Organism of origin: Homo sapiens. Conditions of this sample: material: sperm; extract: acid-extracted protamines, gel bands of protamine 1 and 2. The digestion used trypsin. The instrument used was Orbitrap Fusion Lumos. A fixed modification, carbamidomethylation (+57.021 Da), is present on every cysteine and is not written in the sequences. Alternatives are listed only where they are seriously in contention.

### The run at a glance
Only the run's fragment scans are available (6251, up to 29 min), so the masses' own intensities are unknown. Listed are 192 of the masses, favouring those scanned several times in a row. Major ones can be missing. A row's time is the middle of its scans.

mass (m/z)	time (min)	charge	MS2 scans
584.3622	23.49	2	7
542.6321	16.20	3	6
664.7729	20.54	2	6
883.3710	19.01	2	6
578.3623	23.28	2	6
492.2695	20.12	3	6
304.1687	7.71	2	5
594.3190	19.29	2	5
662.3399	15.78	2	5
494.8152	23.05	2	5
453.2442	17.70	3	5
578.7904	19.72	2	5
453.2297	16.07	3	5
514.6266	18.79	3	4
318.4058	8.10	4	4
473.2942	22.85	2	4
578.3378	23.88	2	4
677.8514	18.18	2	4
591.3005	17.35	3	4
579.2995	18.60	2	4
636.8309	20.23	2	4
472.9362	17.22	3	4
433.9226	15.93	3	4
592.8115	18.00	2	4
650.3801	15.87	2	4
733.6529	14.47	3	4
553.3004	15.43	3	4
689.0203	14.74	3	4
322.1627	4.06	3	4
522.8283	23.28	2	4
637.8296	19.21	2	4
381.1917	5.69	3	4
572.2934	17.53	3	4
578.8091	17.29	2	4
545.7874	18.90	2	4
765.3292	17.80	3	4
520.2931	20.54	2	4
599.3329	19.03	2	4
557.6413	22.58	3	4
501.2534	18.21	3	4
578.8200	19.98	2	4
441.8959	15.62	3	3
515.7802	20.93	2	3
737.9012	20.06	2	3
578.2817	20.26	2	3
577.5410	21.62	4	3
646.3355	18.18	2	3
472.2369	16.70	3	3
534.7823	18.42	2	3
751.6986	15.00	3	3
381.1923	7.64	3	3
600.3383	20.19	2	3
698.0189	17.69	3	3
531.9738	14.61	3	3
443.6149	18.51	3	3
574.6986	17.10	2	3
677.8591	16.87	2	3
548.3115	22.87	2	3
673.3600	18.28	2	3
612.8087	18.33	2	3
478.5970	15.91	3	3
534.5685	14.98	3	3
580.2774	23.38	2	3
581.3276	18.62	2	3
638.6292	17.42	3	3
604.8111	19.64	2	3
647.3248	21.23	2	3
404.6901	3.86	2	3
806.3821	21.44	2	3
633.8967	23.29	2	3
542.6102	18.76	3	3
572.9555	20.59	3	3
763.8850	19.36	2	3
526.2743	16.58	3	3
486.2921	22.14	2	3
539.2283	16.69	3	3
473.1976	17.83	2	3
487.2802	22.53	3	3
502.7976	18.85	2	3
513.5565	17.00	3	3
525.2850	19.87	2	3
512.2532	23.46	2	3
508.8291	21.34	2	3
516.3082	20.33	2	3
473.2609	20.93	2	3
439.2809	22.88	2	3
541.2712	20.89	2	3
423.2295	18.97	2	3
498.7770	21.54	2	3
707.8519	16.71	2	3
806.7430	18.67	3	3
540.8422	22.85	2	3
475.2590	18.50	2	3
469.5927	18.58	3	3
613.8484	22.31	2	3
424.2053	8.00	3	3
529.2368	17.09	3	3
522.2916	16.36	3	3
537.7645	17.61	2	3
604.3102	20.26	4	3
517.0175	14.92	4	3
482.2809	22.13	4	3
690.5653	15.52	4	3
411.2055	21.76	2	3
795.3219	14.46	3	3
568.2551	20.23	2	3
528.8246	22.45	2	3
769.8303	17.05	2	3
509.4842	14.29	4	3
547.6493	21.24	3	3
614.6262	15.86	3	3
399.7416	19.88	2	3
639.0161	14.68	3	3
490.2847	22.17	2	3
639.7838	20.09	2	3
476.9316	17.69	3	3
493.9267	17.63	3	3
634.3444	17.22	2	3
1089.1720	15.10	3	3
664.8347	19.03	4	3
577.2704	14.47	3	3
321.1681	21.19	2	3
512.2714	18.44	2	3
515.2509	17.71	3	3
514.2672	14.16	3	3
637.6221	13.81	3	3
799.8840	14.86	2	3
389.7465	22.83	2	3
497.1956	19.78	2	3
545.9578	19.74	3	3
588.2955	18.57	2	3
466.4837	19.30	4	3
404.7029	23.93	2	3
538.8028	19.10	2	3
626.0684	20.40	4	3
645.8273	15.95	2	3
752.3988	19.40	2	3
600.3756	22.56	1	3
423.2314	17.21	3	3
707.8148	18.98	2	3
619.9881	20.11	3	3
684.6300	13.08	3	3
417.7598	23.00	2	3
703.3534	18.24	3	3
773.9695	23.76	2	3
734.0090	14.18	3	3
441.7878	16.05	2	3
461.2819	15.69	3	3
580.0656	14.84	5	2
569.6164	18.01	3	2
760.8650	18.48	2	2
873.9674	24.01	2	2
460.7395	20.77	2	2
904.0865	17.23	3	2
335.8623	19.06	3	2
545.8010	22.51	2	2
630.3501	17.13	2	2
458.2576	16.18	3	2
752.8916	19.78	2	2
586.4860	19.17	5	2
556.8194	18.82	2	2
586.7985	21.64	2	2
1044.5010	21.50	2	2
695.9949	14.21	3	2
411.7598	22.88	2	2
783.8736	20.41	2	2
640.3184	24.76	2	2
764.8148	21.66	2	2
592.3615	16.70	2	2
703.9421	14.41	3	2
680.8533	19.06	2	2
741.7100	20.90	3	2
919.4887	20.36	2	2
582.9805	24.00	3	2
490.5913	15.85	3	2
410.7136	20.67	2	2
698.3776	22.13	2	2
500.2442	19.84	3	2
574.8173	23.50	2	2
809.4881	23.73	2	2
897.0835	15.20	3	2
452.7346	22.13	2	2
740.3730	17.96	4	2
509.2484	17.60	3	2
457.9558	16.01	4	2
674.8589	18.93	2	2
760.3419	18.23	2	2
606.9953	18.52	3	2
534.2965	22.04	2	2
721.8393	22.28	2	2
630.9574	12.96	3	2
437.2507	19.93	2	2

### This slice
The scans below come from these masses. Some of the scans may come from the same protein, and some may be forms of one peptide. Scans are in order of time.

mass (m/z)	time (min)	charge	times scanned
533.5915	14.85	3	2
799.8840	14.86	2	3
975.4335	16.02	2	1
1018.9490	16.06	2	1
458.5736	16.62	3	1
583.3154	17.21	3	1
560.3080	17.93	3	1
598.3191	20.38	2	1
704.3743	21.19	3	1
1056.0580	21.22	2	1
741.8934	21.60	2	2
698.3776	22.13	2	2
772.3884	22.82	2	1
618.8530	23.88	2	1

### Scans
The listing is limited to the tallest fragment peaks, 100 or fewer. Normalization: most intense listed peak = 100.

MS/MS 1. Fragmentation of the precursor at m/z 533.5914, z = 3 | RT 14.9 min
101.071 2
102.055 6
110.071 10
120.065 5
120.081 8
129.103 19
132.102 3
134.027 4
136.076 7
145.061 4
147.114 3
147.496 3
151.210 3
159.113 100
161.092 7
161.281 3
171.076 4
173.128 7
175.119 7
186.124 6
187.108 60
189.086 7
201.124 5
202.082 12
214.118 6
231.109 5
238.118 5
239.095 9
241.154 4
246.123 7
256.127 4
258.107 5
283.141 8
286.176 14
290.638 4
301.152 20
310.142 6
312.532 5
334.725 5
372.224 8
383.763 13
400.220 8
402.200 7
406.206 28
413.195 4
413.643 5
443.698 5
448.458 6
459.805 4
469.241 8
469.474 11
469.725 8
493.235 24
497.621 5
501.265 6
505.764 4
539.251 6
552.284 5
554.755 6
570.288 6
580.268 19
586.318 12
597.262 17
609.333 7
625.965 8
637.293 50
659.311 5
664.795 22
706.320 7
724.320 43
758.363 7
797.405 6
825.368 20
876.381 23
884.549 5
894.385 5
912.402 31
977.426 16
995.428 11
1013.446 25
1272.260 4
Fragment matches: y1 +R = 175.119 | y4 +GSS = 406.206 | y5 +S = 493.235 | y6 +S = 580.268 | y6(2+) = 290.638 | y7 +G = 637.293 | y8 +S = 724.320 | y9 +T = 825.368 | y10 +S = 912.402 | y11 +T = 1013.446 | b2 +SV = 187.108 | b3 +V = 286.176 | b6 +SNV = 586.318 | y5-18(2+) = 238.118 | y7-18(2+) = 310.142 | y10-18 = 894.385 | y11-18 = 995.428 | b5-18 = 469.241 | a2 = 159.113 | internal SG = 145.061 | internal TS-28 = 161.092 | internal TS-18 = 171.076 | internal VT-28 = 173.128 | internal NV-28 = 186.124 | internal TS = 189.086 | internal VT = 201.124 | internal SN = 202.082 | internal NV = 214.118 | internal VSN-18 = 283.141 | internal VSN = 301.152 | internal VVSN = 400.220 | internal SNVT = 402.200
Candidate: SVVSNVTSTSGSSGSSR (very strong, 99%)
Source protein: Keratin, type II cytoskeletal 2 oral (KRT76, Q01546) (or a close relative), a common contaminant

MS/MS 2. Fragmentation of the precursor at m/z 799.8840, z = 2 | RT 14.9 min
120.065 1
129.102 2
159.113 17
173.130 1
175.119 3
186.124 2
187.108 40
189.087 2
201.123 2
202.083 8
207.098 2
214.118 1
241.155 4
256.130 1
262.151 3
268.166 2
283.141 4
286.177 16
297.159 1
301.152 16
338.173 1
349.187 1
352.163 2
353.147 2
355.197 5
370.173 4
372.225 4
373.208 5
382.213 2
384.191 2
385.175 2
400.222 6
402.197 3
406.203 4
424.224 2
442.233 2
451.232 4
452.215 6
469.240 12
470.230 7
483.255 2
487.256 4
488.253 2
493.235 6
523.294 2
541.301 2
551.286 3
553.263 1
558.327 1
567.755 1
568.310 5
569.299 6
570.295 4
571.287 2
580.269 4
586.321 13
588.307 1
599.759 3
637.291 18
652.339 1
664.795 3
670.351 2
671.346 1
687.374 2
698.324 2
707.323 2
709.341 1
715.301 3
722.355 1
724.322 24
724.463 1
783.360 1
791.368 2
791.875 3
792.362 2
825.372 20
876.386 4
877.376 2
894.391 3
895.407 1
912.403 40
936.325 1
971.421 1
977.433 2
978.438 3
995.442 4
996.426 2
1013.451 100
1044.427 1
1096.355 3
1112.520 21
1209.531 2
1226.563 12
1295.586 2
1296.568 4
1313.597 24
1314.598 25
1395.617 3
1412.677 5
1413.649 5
Same neutral mass as scan 1, at another charge and at about the same time. Recurring here: scan 1's y4, y5, y6, y7, y8, y9, y10 and y11.
Fragment matches: y1 +R = 175.119 | y2 +S = 262.151 | y3 +S = 349.187 | y4 +G = 406.203 | y5 +S = 493.235 | y6 +S = 580.269 | y7 +G = 637.291 | y8 +S = 724.322 | y9 +T = 825.372 | y10 +S = 912.403 | y11 +T = 1013.451 | y12 +V = 1112.520 | y13 +N = 1226.563 | y14 +S = 1313.597 | b2 +SV = 187.108 | b3 +V = 286.177 | b4 +S = 373.208 | b5 +N = 487.256 | b6 +V = 586.321 | b7 +T = 687.374 | y10-18 = 894.391 | y11-18 = 995.442 | y11-17 = 996.426 | y13-17 = 1209.531 | y14-18 = 1295.586 | y14-17 = 1296.568 | y15-17(2+) = 698.324 | b3-18 = 268.166 | b4-18 = 355.197 | b5-18 = 469.240 | b5-17 = 470.230 | b6-18 = 568.310 | b6-17 = 569.299 | a2 = 159.113 | a6 = 558.327 | precursor-17(2+) = 791.368 | internal VT-28 = 173.130 | internal NV-28 = 186.124 | internal TS = 189.087 | internal VT = 201.123 | internal SN = 202.083 | internal NV = 214.118 | internal VSN-18 = 283.141 | internal VSN = 301.152 | internal VVSN = 400.222 | internal SNVT = 402.197 | precursor-17(2+) 13C = 791.875 | y14 13C = 1314.598
Candidate: SVVSNVTSTSGSSGSSR (very strong, 99%)
Source protein: Keratin, type II cytoskeletal 2 oral (KRT76, Q01546) (or a close relative), a common contaminant

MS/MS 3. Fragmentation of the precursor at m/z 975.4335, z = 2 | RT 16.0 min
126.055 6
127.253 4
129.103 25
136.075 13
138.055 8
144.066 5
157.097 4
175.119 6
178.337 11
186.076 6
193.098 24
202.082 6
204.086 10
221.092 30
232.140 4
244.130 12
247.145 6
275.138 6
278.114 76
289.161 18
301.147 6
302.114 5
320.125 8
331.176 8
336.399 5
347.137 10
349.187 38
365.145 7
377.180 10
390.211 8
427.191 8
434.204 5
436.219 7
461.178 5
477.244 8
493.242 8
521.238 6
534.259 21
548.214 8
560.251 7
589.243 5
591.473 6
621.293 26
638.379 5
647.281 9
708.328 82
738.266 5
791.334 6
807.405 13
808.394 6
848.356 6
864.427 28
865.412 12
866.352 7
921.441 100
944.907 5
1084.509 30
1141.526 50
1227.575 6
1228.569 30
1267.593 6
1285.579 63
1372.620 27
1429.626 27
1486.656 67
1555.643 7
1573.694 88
Fragment matches: y1 +R = 175.119 | y2 +G = 232.140 | y3 +G = 289.161 | y4 +T = 390.211 | y5 +S = 477.244 | y6 +G = 534.259 | y7 +S = 621.293 | y8 +S = 708.328 | y9 +V = 807.405 | y10 +G = 864.427 | y11 +G = 921.441 | y12 +Y = 1084.509 | y13 +G = 1141.526 | y14 +S = 1228.569 | y15 +G = 1285.579 | y16 +S = 1372.620 | y17 +G = 1429.626 | y18 +G = 1486.656 | y19 +S = 1573.694 | b2 +GY = 221.092 | b3 +G = 278.114 | b4 +V = 377.180 | b6 +SG = 521.238 | b11 = 866.352 | b7-18 = 560.251 | b8-18 = 647.281 | b10-18 = 791.334 | b11-18 = 848.356 | a2 = 193.098 | a4 = 349.187 | a6 = 493.242 | internal GV-28 = 129.103 | internal GV = 157.097 | internal SGG = 202.082 | internal GVS = 244.130 | internal GSGY = 365.145 | imm. Y = 136.075
Candidate: GYGVSGGSGSGYGGVSSGSTGGR (very strong, 99%)
Source protein: Keratin, type II cytoskeletal 2 oral (KRT76, Q01546) (or a close relative), a common contaminant

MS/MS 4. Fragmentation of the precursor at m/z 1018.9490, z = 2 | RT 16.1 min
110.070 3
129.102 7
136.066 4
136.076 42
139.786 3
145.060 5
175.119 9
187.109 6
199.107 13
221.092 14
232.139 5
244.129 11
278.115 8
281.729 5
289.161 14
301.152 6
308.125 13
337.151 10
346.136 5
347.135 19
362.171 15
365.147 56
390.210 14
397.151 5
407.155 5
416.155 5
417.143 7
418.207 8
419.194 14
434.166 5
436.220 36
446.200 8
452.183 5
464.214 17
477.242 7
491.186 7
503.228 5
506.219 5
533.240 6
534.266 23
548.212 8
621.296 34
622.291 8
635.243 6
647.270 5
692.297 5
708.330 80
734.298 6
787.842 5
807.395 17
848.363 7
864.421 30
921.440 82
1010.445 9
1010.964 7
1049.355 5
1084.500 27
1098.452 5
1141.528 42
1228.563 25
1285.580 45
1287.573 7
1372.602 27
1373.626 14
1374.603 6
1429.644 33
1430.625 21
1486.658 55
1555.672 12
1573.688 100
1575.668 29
Relative to scan 3, the neutral mass is about 87.03 Da heavier. Recurring here: scan 3's y12, y13, y14, y15, y16, y17, y18 and y19. Shifted by that mass: that scan's b2 to 308.125 (b3 here), b3 to 365.147 (b4 here), b4 to 464.214 (b5 here).
Fragment matches: y1 +R = 175.119 | y2 +G = 232.139 | y3 +G = 289.161 | y4 +T = 390.210 | y5 +S = 477.242 | y6 +G = 534.266 | y7 +S = 621.296 | y8 +S = 708.330 | y9 +V = 807.395 | y10 +G = 864.421 | y11 +G = 921.440 | y12 +Y = 1084.500 | y13 +G = 1141.528 | y14 +S = 1228.563 | y15 +G = 1285.580 | y16 +S = 1372.602 | y17 +G = 1429.644 | y18 +G = 1486.658 | y19 +S = 1573.688 | b2 +SG = 145.060 | b3 +Y = 308.125 | b4 +G = 365.147 | b5 +V = 464.214 | y19-18 = 1555.672 | b4-18 = 347.135 | b5-18 = 446.200 | b6-18 = 533.240 | b8-18 = 647.270 | b13-18 = 1098.452 | a4 = 337.151 | a5 = 436.220 | precursor-17(2+) = 1010.445 | internal VS = 187.109 | internal GY = 221.092 | internal GVS = 244.129 | internal GYG = 278.115 | internal GVSG = 301.152 | imm. Y = 136.076
Candidate: SGYGVSGGSGSGYGGVSSGSTGGR (very strong, 99%)
Source protein: Keratin, type II cytoskeletal 2 oral (KRT76, Q01546) (or a close relative), a common contaminant

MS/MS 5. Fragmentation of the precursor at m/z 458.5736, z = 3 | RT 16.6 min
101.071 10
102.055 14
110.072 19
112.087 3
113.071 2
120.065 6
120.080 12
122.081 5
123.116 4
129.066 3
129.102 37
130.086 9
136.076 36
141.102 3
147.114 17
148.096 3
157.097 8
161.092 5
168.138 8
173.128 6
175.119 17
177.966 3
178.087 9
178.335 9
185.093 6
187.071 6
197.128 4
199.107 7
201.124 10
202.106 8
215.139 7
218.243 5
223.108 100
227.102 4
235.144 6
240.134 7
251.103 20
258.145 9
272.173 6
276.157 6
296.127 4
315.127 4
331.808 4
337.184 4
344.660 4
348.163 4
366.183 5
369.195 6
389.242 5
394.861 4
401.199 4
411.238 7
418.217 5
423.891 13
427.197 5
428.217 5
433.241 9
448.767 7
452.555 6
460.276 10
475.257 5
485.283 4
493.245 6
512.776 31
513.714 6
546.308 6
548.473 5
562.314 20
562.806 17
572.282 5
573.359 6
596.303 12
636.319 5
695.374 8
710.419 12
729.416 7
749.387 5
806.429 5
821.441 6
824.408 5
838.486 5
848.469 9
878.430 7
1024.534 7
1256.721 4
Fragment matches: y1 +K = 147.114 | y2 +E = 276.157 | y3 +L = 389.242 | y4 +A = 460.276 | y5 +L = 573.359 | y6 +H = 710.419 | y7 +Q = 838.486 | y9 +GE = 1024.534 | y9(2+) = 512.776 | y10(2+) +V = 562.314 | b2 +SY = 251.103 | b9(2+) = 493.245 | y1-18 = 129.102 | y1-17 = 130.086 | y2-18 = 258.145 | y7-17 = 821.441 | y8-18(2+) = 475.257 | a2 = 223.108 | internal VG = 157.097 | internal GE = 187.071 | imm. Q = 101.071 | imm. E = 102.055 | imm. H = 110.072 | imm. Y = 136.076
Candidate: SYVGEQHLALEK (very strong, 99%)
Source protein: Protein SPMIP2 (SPMIP2, Q96LM5)

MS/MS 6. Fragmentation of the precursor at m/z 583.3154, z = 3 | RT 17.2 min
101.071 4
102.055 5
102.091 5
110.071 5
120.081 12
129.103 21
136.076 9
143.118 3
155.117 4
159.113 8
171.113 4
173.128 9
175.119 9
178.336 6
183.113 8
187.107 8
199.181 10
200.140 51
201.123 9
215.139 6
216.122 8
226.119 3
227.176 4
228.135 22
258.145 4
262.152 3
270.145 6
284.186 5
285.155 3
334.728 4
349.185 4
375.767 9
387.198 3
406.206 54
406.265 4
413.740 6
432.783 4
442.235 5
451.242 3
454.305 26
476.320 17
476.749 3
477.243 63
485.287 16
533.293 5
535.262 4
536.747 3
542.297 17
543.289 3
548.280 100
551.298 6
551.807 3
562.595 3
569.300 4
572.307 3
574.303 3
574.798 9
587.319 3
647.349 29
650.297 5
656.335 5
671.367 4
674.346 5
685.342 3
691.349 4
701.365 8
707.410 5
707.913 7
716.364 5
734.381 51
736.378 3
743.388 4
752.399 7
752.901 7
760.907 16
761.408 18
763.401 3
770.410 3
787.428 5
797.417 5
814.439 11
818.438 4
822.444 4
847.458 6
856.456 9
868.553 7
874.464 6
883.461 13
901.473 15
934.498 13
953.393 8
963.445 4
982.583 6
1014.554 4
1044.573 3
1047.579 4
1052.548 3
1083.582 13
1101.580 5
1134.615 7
Fragment matches: y1 +R = 175.119 | y2 +S = 262.152 | y3 +S = 349.185 | y4 +G = 406.206 | y5 +A = 477.243 | y6 +A = 548.280 | y7 +V = 647.349 | y8 +S = 734.381 | y9 +I = 847.458 | y10 +S = 934.498 | y11 +I = 1047.579 | y12 +S = 1134.615 | y16(2+) = 760.907 | b2 +NL = 228.135 | b3 +G = 285.155 | b7 = 701.365 | b8 +I = 814.439 | b9 +S = 901.473 | b9(2+) = 451.242 | b10 +I = 1014.554 | b11(2+) +S = 551.298 | y8-18 = 716.364 | y16-17(2+) = 752.399 | b8-17 = 797.417 | b9-18 = 883.461 | b9-18(2+) = 442.235 | b11-18 = 1083.582 | b11-18(2+) = 542.297 | a2 = 200.140 | internal LG-28 = 143.118 | internal SV-28 = 159.113 | internal LG = 171.113 | internal SI-28 = 173.128 | internal SI-18 = 183.113 | internal SV = 187.107 | internal SI = 201.123 | internal LGS = 258.145 | internal GSNK = 387.198 | y16-17(2+) 13C = 752.901 | y16(2+) 13C = 761.408
Candidate: NLGSNKSISISVAAGSSR (very strong, 99%)
Source protein: Keratin, type II cytoskeletal 2 oral (KRT76, Q01546) (or a close relative), a common contaminant

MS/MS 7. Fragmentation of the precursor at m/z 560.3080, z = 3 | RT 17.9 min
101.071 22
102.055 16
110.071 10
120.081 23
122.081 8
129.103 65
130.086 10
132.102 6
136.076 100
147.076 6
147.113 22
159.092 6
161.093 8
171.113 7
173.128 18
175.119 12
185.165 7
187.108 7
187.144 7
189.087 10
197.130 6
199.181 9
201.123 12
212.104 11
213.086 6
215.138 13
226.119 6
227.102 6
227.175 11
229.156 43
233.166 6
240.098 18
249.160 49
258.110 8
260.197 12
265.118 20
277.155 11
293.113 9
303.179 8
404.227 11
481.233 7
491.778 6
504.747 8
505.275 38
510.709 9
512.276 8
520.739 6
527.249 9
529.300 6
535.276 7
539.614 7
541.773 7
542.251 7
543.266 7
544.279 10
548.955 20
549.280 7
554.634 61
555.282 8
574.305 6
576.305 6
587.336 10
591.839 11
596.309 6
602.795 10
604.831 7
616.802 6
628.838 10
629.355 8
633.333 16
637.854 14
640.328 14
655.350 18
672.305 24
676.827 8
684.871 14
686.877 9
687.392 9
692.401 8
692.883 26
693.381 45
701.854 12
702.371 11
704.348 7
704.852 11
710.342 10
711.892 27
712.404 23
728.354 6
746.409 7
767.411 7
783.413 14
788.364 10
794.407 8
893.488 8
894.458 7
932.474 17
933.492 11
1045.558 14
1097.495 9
Fragment matches: y1 +R = 175.119 | y3 +AG = 303.179 | y4 +T = 404.227 | y5 +T = 505.275 | y6 +Q = 633.333 | y7 +L = 746.409 | y9 +GE = 932.474 | y10 +L = 1045.558 | y11(2+) +K = 587.336 | y12(2+) +T = 637.854 | y14(2+) +YQ = 783.413 | b2 +LY = 277.155 | b8 = 933.492 | y13-18(2+) = 692.883 | y13-17(2+) = 693.381 | b11-18(2+) = 629.355 | a2 = 249.160 | precursor-17(3+) = 554.634 | imm. Q = 101.071 | imm. E = 102.055 | imm. Y = 136.076
Candidate: LYQTKLGELQTTAGR (very strong, 99%)
Source protein: Keratin, type II cytoskeletal 2 oral (KRT76, Q01546) (or a close relative), a common contaminant

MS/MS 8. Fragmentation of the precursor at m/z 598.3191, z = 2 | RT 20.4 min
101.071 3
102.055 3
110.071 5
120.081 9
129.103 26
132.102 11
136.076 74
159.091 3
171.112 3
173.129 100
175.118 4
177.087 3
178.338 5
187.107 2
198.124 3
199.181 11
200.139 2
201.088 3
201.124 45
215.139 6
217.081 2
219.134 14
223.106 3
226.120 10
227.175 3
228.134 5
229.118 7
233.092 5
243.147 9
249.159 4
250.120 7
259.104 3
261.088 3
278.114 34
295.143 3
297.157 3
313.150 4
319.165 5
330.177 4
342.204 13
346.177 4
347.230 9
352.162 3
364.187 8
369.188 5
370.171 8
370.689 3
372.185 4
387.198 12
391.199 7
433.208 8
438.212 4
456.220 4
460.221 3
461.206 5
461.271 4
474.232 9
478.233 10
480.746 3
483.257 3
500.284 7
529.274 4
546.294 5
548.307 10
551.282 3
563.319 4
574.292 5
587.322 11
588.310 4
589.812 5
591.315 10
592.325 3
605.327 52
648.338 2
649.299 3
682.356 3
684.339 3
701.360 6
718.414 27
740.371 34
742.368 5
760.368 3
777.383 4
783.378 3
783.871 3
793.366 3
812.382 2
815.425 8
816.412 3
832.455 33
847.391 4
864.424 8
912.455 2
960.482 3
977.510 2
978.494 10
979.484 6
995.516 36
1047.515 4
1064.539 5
Fragment matches: y1 +I = 132.102 | y2 +S = 219.134 | y3 +K = 347.230 | y4 +N = 461.271 | y5 +S = 548.307 | y6 +G = 605.327 | y7 +L = 718.414 | y8 +N = 832.455 | y9 +Y = 995.516 | b2 +SL = 201.124 | b3 +Y = 364.187 | b4 +N = 478.233 | b5 +L = 591.315 | b6 +G = 648.338 | b9 +SNK = 977.510 | b10 +S = 1064.539 | y6-18 = 587.322 | y8-17 = 815.425 | y9-17 = 978.494 | y10-17(2+) = 546.294 | b3-18 = 346.177 | b4-18 = 460.221 | b4-17 = 461.206 | b5-17 = 574.292 | b9-17 = 960.482 | b9-17(2+) = 480.746 | b10-17 = 1047.515 | a2 = 173.129 | a5 = 563.319 | precursor-17(2+) = 589.812 | internal LG = 171.112 | internal NL-28 = 200.139 | internal NL = 228.134 | internal NK = 243.147 | internal YN-28 = 250.120 | internal GSN = 259.104 | internal YN = 278.114 | internal SNK = 330.177 | internal GSNK = 387.198 | internal LYN = 391.199 | imm. Y = 136.076
Candidate: SLYNLGSNKSI (very strong, 99%)
Source protein: Keratin, type II cytoskeletal 2 oral (KRT76, Q01546) (or a close relative), a common contaminant

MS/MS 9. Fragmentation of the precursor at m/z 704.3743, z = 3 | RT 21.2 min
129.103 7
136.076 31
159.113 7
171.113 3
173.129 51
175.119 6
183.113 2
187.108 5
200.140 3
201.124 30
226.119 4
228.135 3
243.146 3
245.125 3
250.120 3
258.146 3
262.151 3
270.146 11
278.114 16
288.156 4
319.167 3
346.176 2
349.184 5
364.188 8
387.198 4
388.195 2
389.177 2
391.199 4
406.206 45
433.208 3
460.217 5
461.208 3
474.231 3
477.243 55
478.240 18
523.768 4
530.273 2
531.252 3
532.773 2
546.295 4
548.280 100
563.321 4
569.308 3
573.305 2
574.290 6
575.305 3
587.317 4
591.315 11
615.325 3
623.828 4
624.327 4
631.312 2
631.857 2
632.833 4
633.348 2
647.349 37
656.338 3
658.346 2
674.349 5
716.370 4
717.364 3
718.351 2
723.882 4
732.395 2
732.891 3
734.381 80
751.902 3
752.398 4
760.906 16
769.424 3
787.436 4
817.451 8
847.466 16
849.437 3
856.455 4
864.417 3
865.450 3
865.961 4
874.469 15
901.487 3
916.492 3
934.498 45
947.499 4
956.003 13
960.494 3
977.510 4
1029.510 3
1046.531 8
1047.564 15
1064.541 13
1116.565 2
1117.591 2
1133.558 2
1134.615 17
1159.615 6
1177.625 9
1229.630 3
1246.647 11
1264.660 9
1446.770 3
Relative to scan 6, the neutral mass is about 363.18 Da heavier. The peaks in common include that scan's y5, y6, y7, y8, y9, y10, y12 and y16(2+). Moved by the same mass, divided by the ion's charge: scan 6's b2 to 591.315 (b5 here), b7 to 1064.541 (b10 here), b8 to 1177.625 (b11 here), b9 to 1264.660 (b12 here), b9(2+) to 632.833 (b12(2+) here).
Fragment matches: y1 +R = 175.119 | y2 +S = 262.151 | y3 +S = 349.184 | y4 +G = 406.206 | y5 +A = 477.243 | y6 +A = 548.280 | y7 +V = 647.349 | y8 +S = 734.381 | y9 +I = 847.466 | y10 +S = 934.498 | y12 +SI = 1134.615 | y13(2+) +K = 631.857 | y15(2+) +SN = 732.395 | y16(2+) +G = 760.906 | y17(2+) +L = 817.451 | y18(2+) +N = 874.469 | y19(2+) +Y = 956.003 | b2 +SL = 201.124 | b3 +Y = 364.188 | b5 +NL = 591.315 | b9 = 977.510 | b10 +S = 1064.541 | b10(2+) = 532.773 | b11 +I = 1177.625 | b12 +S = 1264.660 | b12(2+) = 632.833 | b14(2+) +IS = 732.891 | y2-17 = 245.125 | y4-18 = 388.195 | y4-17 = 389.177 | y6-18 = 530.273 | y6-17 = 531.252 | y8-18 = 716.370 | y10-18 = 916.492 | y12-17 = 1117.591 | y16-18(2+) = 751.902 | y16-17(2+) = 752.398 | y18-17(2+) = 865.961 | b2-18 = 183.113 | b3-18 = 346.176 | b4-18 = 460.217 | b4-17 = 461.208 | b5-18 = 573.305 | b5-17 = 574.290 | b6-17 = 631.312 | b7-18 = 717.364 | b10-18 = 1046.531 | b10-18(2+) = 523.768 | b11-18 = 1159.615 | b12-18 = 1246.647 | b12-18(2+) = 623.828 | b14-18 = 1446.770 | b14-18(2+) = 723.882 | a2 = 173.129 | a5 = 563.321 | internal SV-28 = 159.113 | internal LG = 171.113 | internal SV = 187.108 | internal NL-28 = 200.140 | internal NL = 228.135 | internal NK = 243.146 | internal YN-28 = 250.120 | internal LGS = 258.146 | internal SIS-18 = 270.146 | internal YN = 278.114 | internal SIS = 288.156 | internal GSNK = 387.198 | internal LYN = 391.199 | imm. Y = 136.076 | b12-18(2+) 13C = 624.327
Candidate: SLYNLGSNKSISISVAAGSSR (very strong, 99%)
Source protein: Keratin, type II cytoskeletal 2 oral (KRT76, Q01546) (or a close relative), a common contaminant

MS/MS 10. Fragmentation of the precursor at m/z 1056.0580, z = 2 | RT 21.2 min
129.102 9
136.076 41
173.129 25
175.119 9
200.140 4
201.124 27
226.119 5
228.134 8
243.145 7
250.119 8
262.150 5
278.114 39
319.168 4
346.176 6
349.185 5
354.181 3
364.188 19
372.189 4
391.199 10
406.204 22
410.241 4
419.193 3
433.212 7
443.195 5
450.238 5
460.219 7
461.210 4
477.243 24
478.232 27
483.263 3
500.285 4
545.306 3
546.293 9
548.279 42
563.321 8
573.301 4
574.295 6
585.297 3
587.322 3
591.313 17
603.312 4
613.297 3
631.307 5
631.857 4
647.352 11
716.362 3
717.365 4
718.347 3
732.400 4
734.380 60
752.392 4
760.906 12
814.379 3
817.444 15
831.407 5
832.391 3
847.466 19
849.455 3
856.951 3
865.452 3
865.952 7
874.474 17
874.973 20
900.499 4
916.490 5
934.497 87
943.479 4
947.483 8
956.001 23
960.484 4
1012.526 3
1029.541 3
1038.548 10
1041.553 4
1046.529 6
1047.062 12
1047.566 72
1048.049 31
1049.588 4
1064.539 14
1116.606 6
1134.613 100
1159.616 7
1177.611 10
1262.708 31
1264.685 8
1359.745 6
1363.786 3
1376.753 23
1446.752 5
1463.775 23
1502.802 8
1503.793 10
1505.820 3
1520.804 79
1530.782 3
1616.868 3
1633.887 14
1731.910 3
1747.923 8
Same neutral mass as scan 9, at another charge and at about the same time. Recurring here: that scan's y10, y12, y13(2+), y15(2+), y16(2+), y17(2+), y18(2+) and y19(2+).
Fragment matches: y1 +R = 175.119 | y2 +S = 262.150 | y3 +S = 349.185 | y4 +G = 406.204 | y5 +A = 477.243 | y6 +A = 548.279 | y7 +V = 647.352 | y8 +S = 734.380 | y9 +I = 847.466 | y10 +S = 934.497 | y12 +SI = 1134.613 | y13 +K = 1262.708 | y13(2+) = 631.857 | y14 +N = 1376.753 | y15 +S = 1463.775 | y15(2+) = 732.400 | y16 +G = 1520.804 | y16(2+) = 760.906 | y17 +L = 1633.887 | y17(2+) = 817.444 | y18 +N = 1747.923 | y18(2+) = 874.474 | y19(2+) +Y = 956.001 | b2 +SL = 201.124 | b3 +Y = 364.188 | b4 +N = 478.232 | b5 +L = 591.313 | b10 = 1064.539 | y8-18 = 716.362 | y10-18 = 916.490 | y12-18 = 1116.606 | y16-18 = 1502.802 | y16-17(2+) = 752.392 | y18-17(2+) = 865.952 | y19-17(2+) = 947.483 | b3-18 = 346.176 | b4-18 = 460.219 | b5-18 = 573.301 | b6-17 = 631.307 | b7-17 = 718.347 | b8-18 = 831.407 | b8-17 = 832.391 | b9-17 = 960.484 | b10-18 = 1046.529 | b11-18 = 1159.616 | b14-18 = 1446.752 | b16-18 = 1616.868 | a2 = 173.129 | a4 = 450.238 | a5 = 563.321 | precursor-18(2+) = 1047.062 | internal NL-28 = 200.140 | internal NL = 228.134 | internal NK = 243.145 | internal YN-28 = 250.119 | internal YN = 278.114 | internal NLGS = 372.189 | internal LYN = 391.199 | imm. Y = 136.076 | y18(2+) 13C = 874.973 | y16-18 13C = 1503.793
Candidate: SLYNLGSNKSISISVAAGSSR (very strong, 99%)
Source protein: Keratin, type II cytoskeletal 2 oral (KRT76, Q01546) (or a close relative), a common contaminant

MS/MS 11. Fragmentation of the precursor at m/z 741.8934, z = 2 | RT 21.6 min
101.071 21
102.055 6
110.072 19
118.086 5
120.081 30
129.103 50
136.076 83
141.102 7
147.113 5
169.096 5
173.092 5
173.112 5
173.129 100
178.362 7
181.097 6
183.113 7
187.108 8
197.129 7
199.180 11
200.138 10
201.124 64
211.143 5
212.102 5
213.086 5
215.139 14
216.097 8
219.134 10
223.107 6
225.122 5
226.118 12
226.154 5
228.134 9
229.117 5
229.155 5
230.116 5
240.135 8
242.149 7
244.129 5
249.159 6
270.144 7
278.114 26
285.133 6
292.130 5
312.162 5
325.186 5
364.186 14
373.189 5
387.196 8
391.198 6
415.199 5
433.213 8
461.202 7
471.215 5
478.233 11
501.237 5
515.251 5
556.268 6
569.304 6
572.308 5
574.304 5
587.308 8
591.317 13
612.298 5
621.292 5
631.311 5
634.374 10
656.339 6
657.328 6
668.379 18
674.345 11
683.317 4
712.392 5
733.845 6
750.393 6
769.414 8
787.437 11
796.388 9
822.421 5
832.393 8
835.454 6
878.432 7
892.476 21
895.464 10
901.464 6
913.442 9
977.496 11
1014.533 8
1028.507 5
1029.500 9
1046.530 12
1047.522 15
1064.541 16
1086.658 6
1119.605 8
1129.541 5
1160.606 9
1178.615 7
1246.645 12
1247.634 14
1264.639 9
Compared with scan 8, the neutral mass is about 287.15 Da heavier. Shared peaks include that scan's b2, b3, b4, b5, b9 and b10. Moved by the same mass: that scan's y3 to 634.374 (y6 here), y5 to 835.454 (y8 here), y6 to 892.476 (y9 here), y8 to 1119.605 (y11 here).
Fragment matches: y2 +IS = 219.134 | y6 = 634.374 | y8 +SN = 835.454 | y9 +G = 892.476 | y11 +NL = 1119.605 | b2 +SL = 201.124 | b3 +Y = 364.186 | b4 +N = 478.233 | b5 +L = 591.317 | b9 = 977.496 | b10 +S = 1064.541 | b12 +IS = 1264.639 | b2-18 = 183.113 | b4-17 = 461.202 | b6-17 = 631.311 | b8-17 = 832.393 | b10-18 = 1046.530 | b10-17 = 1047.522 | b11-17 = 1160.606 | b12-18 = 1246.645 | b12-17 = 1247.634 | a2 = 173.129 | internal NL-28 = 200.138 | internal NL = 228.134 | internal YN = 278.114 | internal GSNK = 387.196 | internal LYN = 391.198 | imm. Y = 136.076
Candidate: SLYNLGSNKSISIS (very strong, 99%)
Source protein: Keratin, type II cytoskeletal 2 oral (KRT76, Q01546) (or a close relative), a common contaminant

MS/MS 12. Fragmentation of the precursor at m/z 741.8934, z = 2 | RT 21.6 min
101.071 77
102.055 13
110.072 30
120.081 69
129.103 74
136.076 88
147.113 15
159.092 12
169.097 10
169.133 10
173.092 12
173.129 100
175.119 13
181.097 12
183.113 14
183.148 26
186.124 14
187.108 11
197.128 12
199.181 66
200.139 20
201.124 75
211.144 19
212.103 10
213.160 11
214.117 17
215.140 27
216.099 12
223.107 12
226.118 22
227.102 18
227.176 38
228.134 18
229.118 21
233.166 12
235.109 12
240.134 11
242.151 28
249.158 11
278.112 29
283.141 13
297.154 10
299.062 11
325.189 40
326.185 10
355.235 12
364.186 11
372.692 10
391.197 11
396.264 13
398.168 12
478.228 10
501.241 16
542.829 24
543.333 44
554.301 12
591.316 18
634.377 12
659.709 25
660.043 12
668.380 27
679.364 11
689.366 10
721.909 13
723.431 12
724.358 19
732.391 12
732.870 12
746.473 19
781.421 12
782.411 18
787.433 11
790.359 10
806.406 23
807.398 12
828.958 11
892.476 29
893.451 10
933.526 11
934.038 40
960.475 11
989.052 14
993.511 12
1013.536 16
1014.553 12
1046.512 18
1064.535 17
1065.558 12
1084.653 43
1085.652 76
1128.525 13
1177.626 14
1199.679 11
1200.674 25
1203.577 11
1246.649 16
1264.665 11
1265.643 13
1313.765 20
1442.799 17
Same precursor as scan 11 and at about the same time. Shared peaks include that scan's b2, b3, b4, b5, b10, b12, y6 and y9.
Fragment matches: y6 = 634.377 | y9 +GSN = 892.476 | b2 +SL = 201.124 | b3 +Y = 364.186 | b4 +N = 478.228 | b5 +L = 591.316 | b10 = 1064.535 | b11 +I = 1177.626 | b12 +S = 1264.665 | b13(2+) +I = 689.366 | y12-17 = 1265.643 | b2-18 = 183.113 | b9-17 = 960.475 | b10-18 = 1046.512 | b12-18 = 1246.649 | a2 = 173.129 | internal LYN = 391.197 | imm. Y = 136.076
Candidate: SLYNLGSNKSISIS (very strong, 99%)
Source protein: Keratin, type II cytoskeletal 2 oral (KRT76, Q01546) (or a close relative), a common contaminant

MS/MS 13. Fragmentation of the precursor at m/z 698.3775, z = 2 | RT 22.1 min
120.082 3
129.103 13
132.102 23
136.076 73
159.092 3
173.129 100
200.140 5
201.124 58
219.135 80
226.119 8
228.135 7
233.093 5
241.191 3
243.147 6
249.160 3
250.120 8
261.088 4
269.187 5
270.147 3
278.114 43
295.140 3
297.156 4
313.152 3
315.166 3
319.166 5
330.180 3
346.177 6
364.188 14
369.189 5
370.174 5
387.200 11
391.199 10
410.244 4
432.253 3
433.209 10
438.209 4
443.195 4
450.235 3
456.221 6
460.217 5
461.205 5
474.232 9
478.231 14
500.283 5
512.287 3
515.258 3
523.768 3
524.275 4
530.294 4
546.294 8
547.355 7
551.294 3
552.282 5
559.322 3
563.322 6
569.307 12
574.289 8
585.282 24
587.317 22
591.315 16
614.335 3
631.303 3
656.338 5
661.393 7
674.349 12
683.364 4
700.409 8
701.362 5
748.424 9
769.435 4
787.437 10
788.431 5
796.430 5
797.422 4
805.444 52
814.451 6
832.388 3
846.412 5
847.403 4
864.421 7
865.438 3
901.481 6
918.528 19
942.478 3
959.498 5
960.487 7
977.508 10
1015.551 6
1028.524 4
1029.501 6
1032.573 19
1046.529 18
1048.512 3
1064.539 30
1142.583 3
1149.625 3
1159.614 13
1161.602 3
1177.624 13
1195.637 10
Against scan 11, this peptide measures about 87.03 Da lighter. Shared peaks include that scan's b2, b3, b4, b5, b9 and b10. Shifted by that mass: that scan's b12 to 1177.624 (b11 here), y2 to 132.102 (y1 here), y8 to 748.424 (y7 here), y9 to 805.444 (y8 here), y11 to 1032.573 (y10 here).
Fragment matches: y1 +I = 132.102 | y2 +S = 219.135 | y6 = 661.393 | y7 +S = 748.424 | y8 +G = 805.444 | y9 +L = 918.528 | y10 +N = 1032.573 | y11 +Y = 1195.637 | b2 +SL = 201.124 | b3 +Y = 364.188 | b4 +N = 478.231 | b5 +L = 591.315 | b9 = 977.508 | b10 +S = 1064.539 | b11 +I = 1177.624 | y8-18 = 787.437 | y10-17 = 1015.551 | b3-18 = 346.177 | b4-18 = 460.217 | b4-17 = 461.205 | b5-17 = 574.289 | b8-17 = 832.388 | b9-18 = 959.498 | b9-17 = 960.487 | b10-18 = 1046.529 | b10-18(2+) = 523.768 | b11-18 = 1159.614 | a2 = 173.129 | a4 = 450.235 | a5 = 563.322 | a11 = 1149.625 | internal NL-28 = 200.140 | internal NL = 228.135 | internal NK = 243.147 | internal YN-28 = 250.120 | internal YN = 278.114 | internal SNK = 330.180 | internal GSNK = 387.200 | internal LYN = 391.199 | imm. Y = 136.076
Candidate: SLYNLGSNKSISI (very strong, 99%)
Source protein: Keratin, type II cytoskeletal 2 oral (KRT76, Q01546) (or a close relative), a common contaminant

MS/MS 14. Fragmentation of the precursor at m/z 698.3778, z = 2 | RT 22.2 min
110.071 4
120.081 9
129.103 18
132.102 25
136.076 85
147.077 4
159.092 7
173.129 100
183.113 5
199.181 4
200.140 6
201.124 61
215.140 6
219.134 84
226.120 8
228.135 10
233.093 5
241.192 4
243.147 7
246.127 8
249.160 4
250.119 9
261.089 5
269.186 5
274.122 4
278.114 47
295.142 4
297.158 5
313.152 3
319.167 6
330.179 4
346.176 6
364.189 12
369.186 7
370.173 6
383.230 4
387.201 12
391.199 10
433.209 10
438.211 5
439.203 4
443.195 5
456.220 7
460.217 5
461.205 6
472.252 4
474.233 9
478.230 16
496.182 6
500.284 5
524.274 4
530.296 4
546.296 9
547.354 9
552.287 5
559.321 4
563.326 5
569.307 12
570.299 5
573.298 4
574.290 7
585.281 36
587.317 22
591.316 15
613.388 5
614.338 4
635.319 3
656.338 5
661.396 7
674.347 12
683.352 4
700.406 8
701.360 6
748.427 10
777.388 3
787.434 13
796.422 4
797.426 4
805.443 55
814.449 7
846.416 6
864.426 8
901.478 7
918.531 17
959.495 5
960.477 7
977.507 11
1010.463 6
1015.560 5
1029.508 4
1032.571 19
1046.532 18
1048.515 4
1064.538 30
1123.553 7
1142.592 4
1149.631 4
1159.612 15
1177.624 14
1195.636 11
Same precursor as scan 13 and at about the same time. Shared peaks include that scan's y1, y2, y6, y7, y8, y9, y10 and y11.
Fragment matches: y1 +I = 132.102 | y2 +S = 219.134 | y6 = 661.396 | y7 +S = 748.427 | y8 +G = 805.443 | y9 +L = 918.531 | y10 +N = 1032.571 | y11 +Y = 1195.636 | b2 +SL = 201.124 | b3 +Y = 364.189 | b4 +N = 478.230 | b5 +L = 591.316 | b9 = 977.507 | b10 +S = 1064.538 | b11 +I = 1177.624 | y8-18 = 787.434 | b2-18 = 183.113 | b3-18 = 346.176 | b4-18 = 460.217 | b4-17 = 461.205 | b5-17 = 574.290 | b9-18 = 959.495 | b9-17 = 960.477 | b10-18 = 1046.532 | b11-18 = 1159.612 | a2 = 173.129 | a11 = 1149.631 | internal NL-28 = 200.140 | internal NL = 228.135 | internal NK = 243.147 | internal YN-28 = 250.119 | internal YN = 278.114 | internal SNK = 330.179 | internal GSNK = 387.201 | internal LYN = 391.199 | imm. Y = 136.076
Candidate: SLYNLGSNKSISI (very strong, 99%)
Source protein: Keratin, type II cytoskeletal 2 oral (KRT76, Q01546) (or a close relative), a common contaminant

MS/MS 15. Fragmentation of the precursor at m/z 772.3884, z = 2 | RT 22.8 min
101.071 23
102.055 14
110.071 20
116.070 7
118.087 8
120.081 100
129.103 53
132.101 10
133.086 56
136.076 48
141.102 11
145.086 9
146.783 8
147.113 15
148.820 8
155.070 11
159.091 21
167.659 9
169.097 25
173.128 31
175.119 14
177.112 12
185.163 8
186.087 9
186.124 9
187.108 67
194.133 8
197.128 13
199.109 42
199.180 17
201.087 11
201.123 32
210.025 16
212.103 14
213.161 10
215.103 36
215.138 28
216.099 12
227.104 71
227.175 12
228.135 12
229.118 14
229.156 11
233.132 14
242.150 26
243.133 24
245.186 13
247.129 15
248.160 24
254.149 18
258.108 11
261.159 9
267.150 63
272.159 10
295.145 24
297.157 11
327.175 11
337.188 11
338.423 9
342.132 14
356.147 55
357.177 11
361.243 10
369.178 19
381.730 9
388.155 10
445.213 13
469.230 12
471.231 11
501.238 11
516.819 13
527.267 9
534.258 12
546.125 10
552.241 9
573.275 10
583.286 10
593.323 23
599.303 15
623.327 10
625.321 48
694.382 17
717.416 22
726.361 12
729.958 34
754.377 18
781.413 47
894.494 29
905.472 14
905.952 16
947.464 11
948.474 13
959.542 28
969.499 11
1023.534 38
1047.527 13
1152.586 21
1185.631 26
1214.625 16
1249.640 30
Fragment matches: y1 +K = 147.113 | y2 +T = 248.160 | y3 +L = 361.243 | y6 +SM(+15.99)V = 694.382 | y7 +S = 781.413 | y8 +I = 894.494 | y9 +E = 1023.534 | y10 +E = 1152.586 | y11 +P = 1249.640 | y11(2+) = 625.321 | b2 +FF = 295.145 | y1-18 = 129.103 | y7-64 = 717.416 | y9-64 = 959.542 | y11-64 = 1185.631 | y11-64(2+) = 593.323 | a2 = 267.150 | internal PEE = 356.147 | internal PEEI = 469.230 | imm. E = 102.055 | imm. F = 120.081
Candidate: FFPEEISSM(+15.99)VLTK (very strong, 99%)
Source protein: Heat shock-related 70 kDa protein 2 (HSPA2, P54652)

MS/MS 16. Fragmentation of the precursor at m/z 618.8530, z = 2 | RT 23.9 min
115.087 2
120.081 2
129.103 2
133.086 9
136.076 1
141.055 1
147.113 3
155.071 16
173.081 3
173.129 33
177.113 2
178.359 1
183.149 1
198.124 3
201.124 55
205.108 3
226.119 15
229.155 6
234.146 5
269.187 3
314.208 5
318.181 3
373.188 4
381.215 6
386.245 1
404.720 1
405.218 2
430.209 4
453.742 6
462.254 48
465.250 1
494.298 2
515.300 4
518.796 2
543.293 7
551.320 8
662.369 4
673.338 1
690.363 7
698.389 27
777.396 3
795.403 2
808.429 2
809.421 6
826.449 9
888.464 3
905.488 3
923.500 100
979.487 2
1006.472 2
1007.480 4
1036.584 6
Fragment matches: y1 +K = 147.113 | y2 +S = 234.146 | y3 +F = 381.215 | y4 +L = 494.298 | y5 +G = 551.320 | y6 +F = 698.389 | y7 +Q = 826.449 | y8 +P = 923.500 | y8(2+) = 462.254 | y9 +I = 1036.584 | y9(2+) = 518.796 | b2 +SL = 201.124 | b3 +I = 314.208 | y1-18 = 129.103 | y7-18 = 808.429 | y7-17 = 809.421 | y7-18(2+) = 404.720 | y7-17(2+) = 405.218 | y8-18 = 905.488 | y8-17(2+) = 453.742 | a2 = 173.129 | internal PQ-28 = 198.124 | internal PQ = 226.119 | internal FGL = 318.181 | internal PQF = 373.188 | internal PQFG = 430.209 | internal FGLF = 465.250 | internal PQFGL = 543.293 | internal PQFGLF = 690.363 | imm. F = 120.081
Candidate: SLIPQFGLFSK (very strong, 99%)
Source protein: Serine protease inhibitor Kazal-type 2 (SPINK2, P20155)

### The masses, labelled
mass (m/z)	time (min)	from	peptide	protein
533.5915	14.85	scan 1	SVVSNVTSTSGSSGSSR	KRT76 (or a close relative), a contaminant
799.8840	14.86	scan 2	SVVSNVTSTSGSSGSSR	KRT76 (or a close relative), a contaminant
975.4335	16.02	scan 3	GYGVSGGSGSGYGGVSSGSTGGR	KRT76 (or a close relative), a contaminant
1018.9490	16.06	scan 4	SGYGVSGGSGSGYGGVSSGSTGGR	KRT76 (or a close relative), a contaminant
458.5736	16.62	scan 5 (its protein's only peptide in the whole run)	SYVGEQHLALEK	SPMIP2 (rests on one peptide)
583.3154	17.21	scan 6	NLGSNKSISISVAAGSSR	KRT76 (or a close relative), a contaminant
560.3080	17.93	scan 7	LYQTKLGELQTTAGR	KRT76 (or a close relative), a contaminant
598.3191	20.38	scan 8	SLYNLGSNKSI	KRT76 (or a close relative), a contaminant
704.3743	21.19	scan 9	SLYNLGSNKSISISVAAGSSR	KRT76 (or a close relative), a contaminant
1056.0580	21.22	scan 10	SLYNLGSNKSISISVAAGSSR	KRT76 (or a close relative), a contaminant
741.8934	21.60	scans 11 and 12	SLYNLGSNKSISIS	KRT76 (or a close relative), a contaminant
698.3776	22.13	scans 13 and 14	SLYNLGSNKSISI	KRT76 (or a close relative), a contaminant
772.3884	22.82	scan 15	FFPEEISSM(+15.99)VLTK	HSPA2
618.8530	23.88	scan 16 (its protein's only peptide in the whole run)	SLIPQFGLFSK	SPINK2 (rests on one peptide)

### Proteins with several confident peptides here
- Scans 1, 2, 3, 4, 6, 7, 8, 9, 10, 11, 12, 13 and 14: 9 peptides of Keratin, type II cytoskeletal 2 oral (KRT76, Q01546), a common contaminant. These scans cover residues 57-77, 375-389, 507-523 and 547-570 of its 638 residues. 1 of the peptides could also come from a close relative.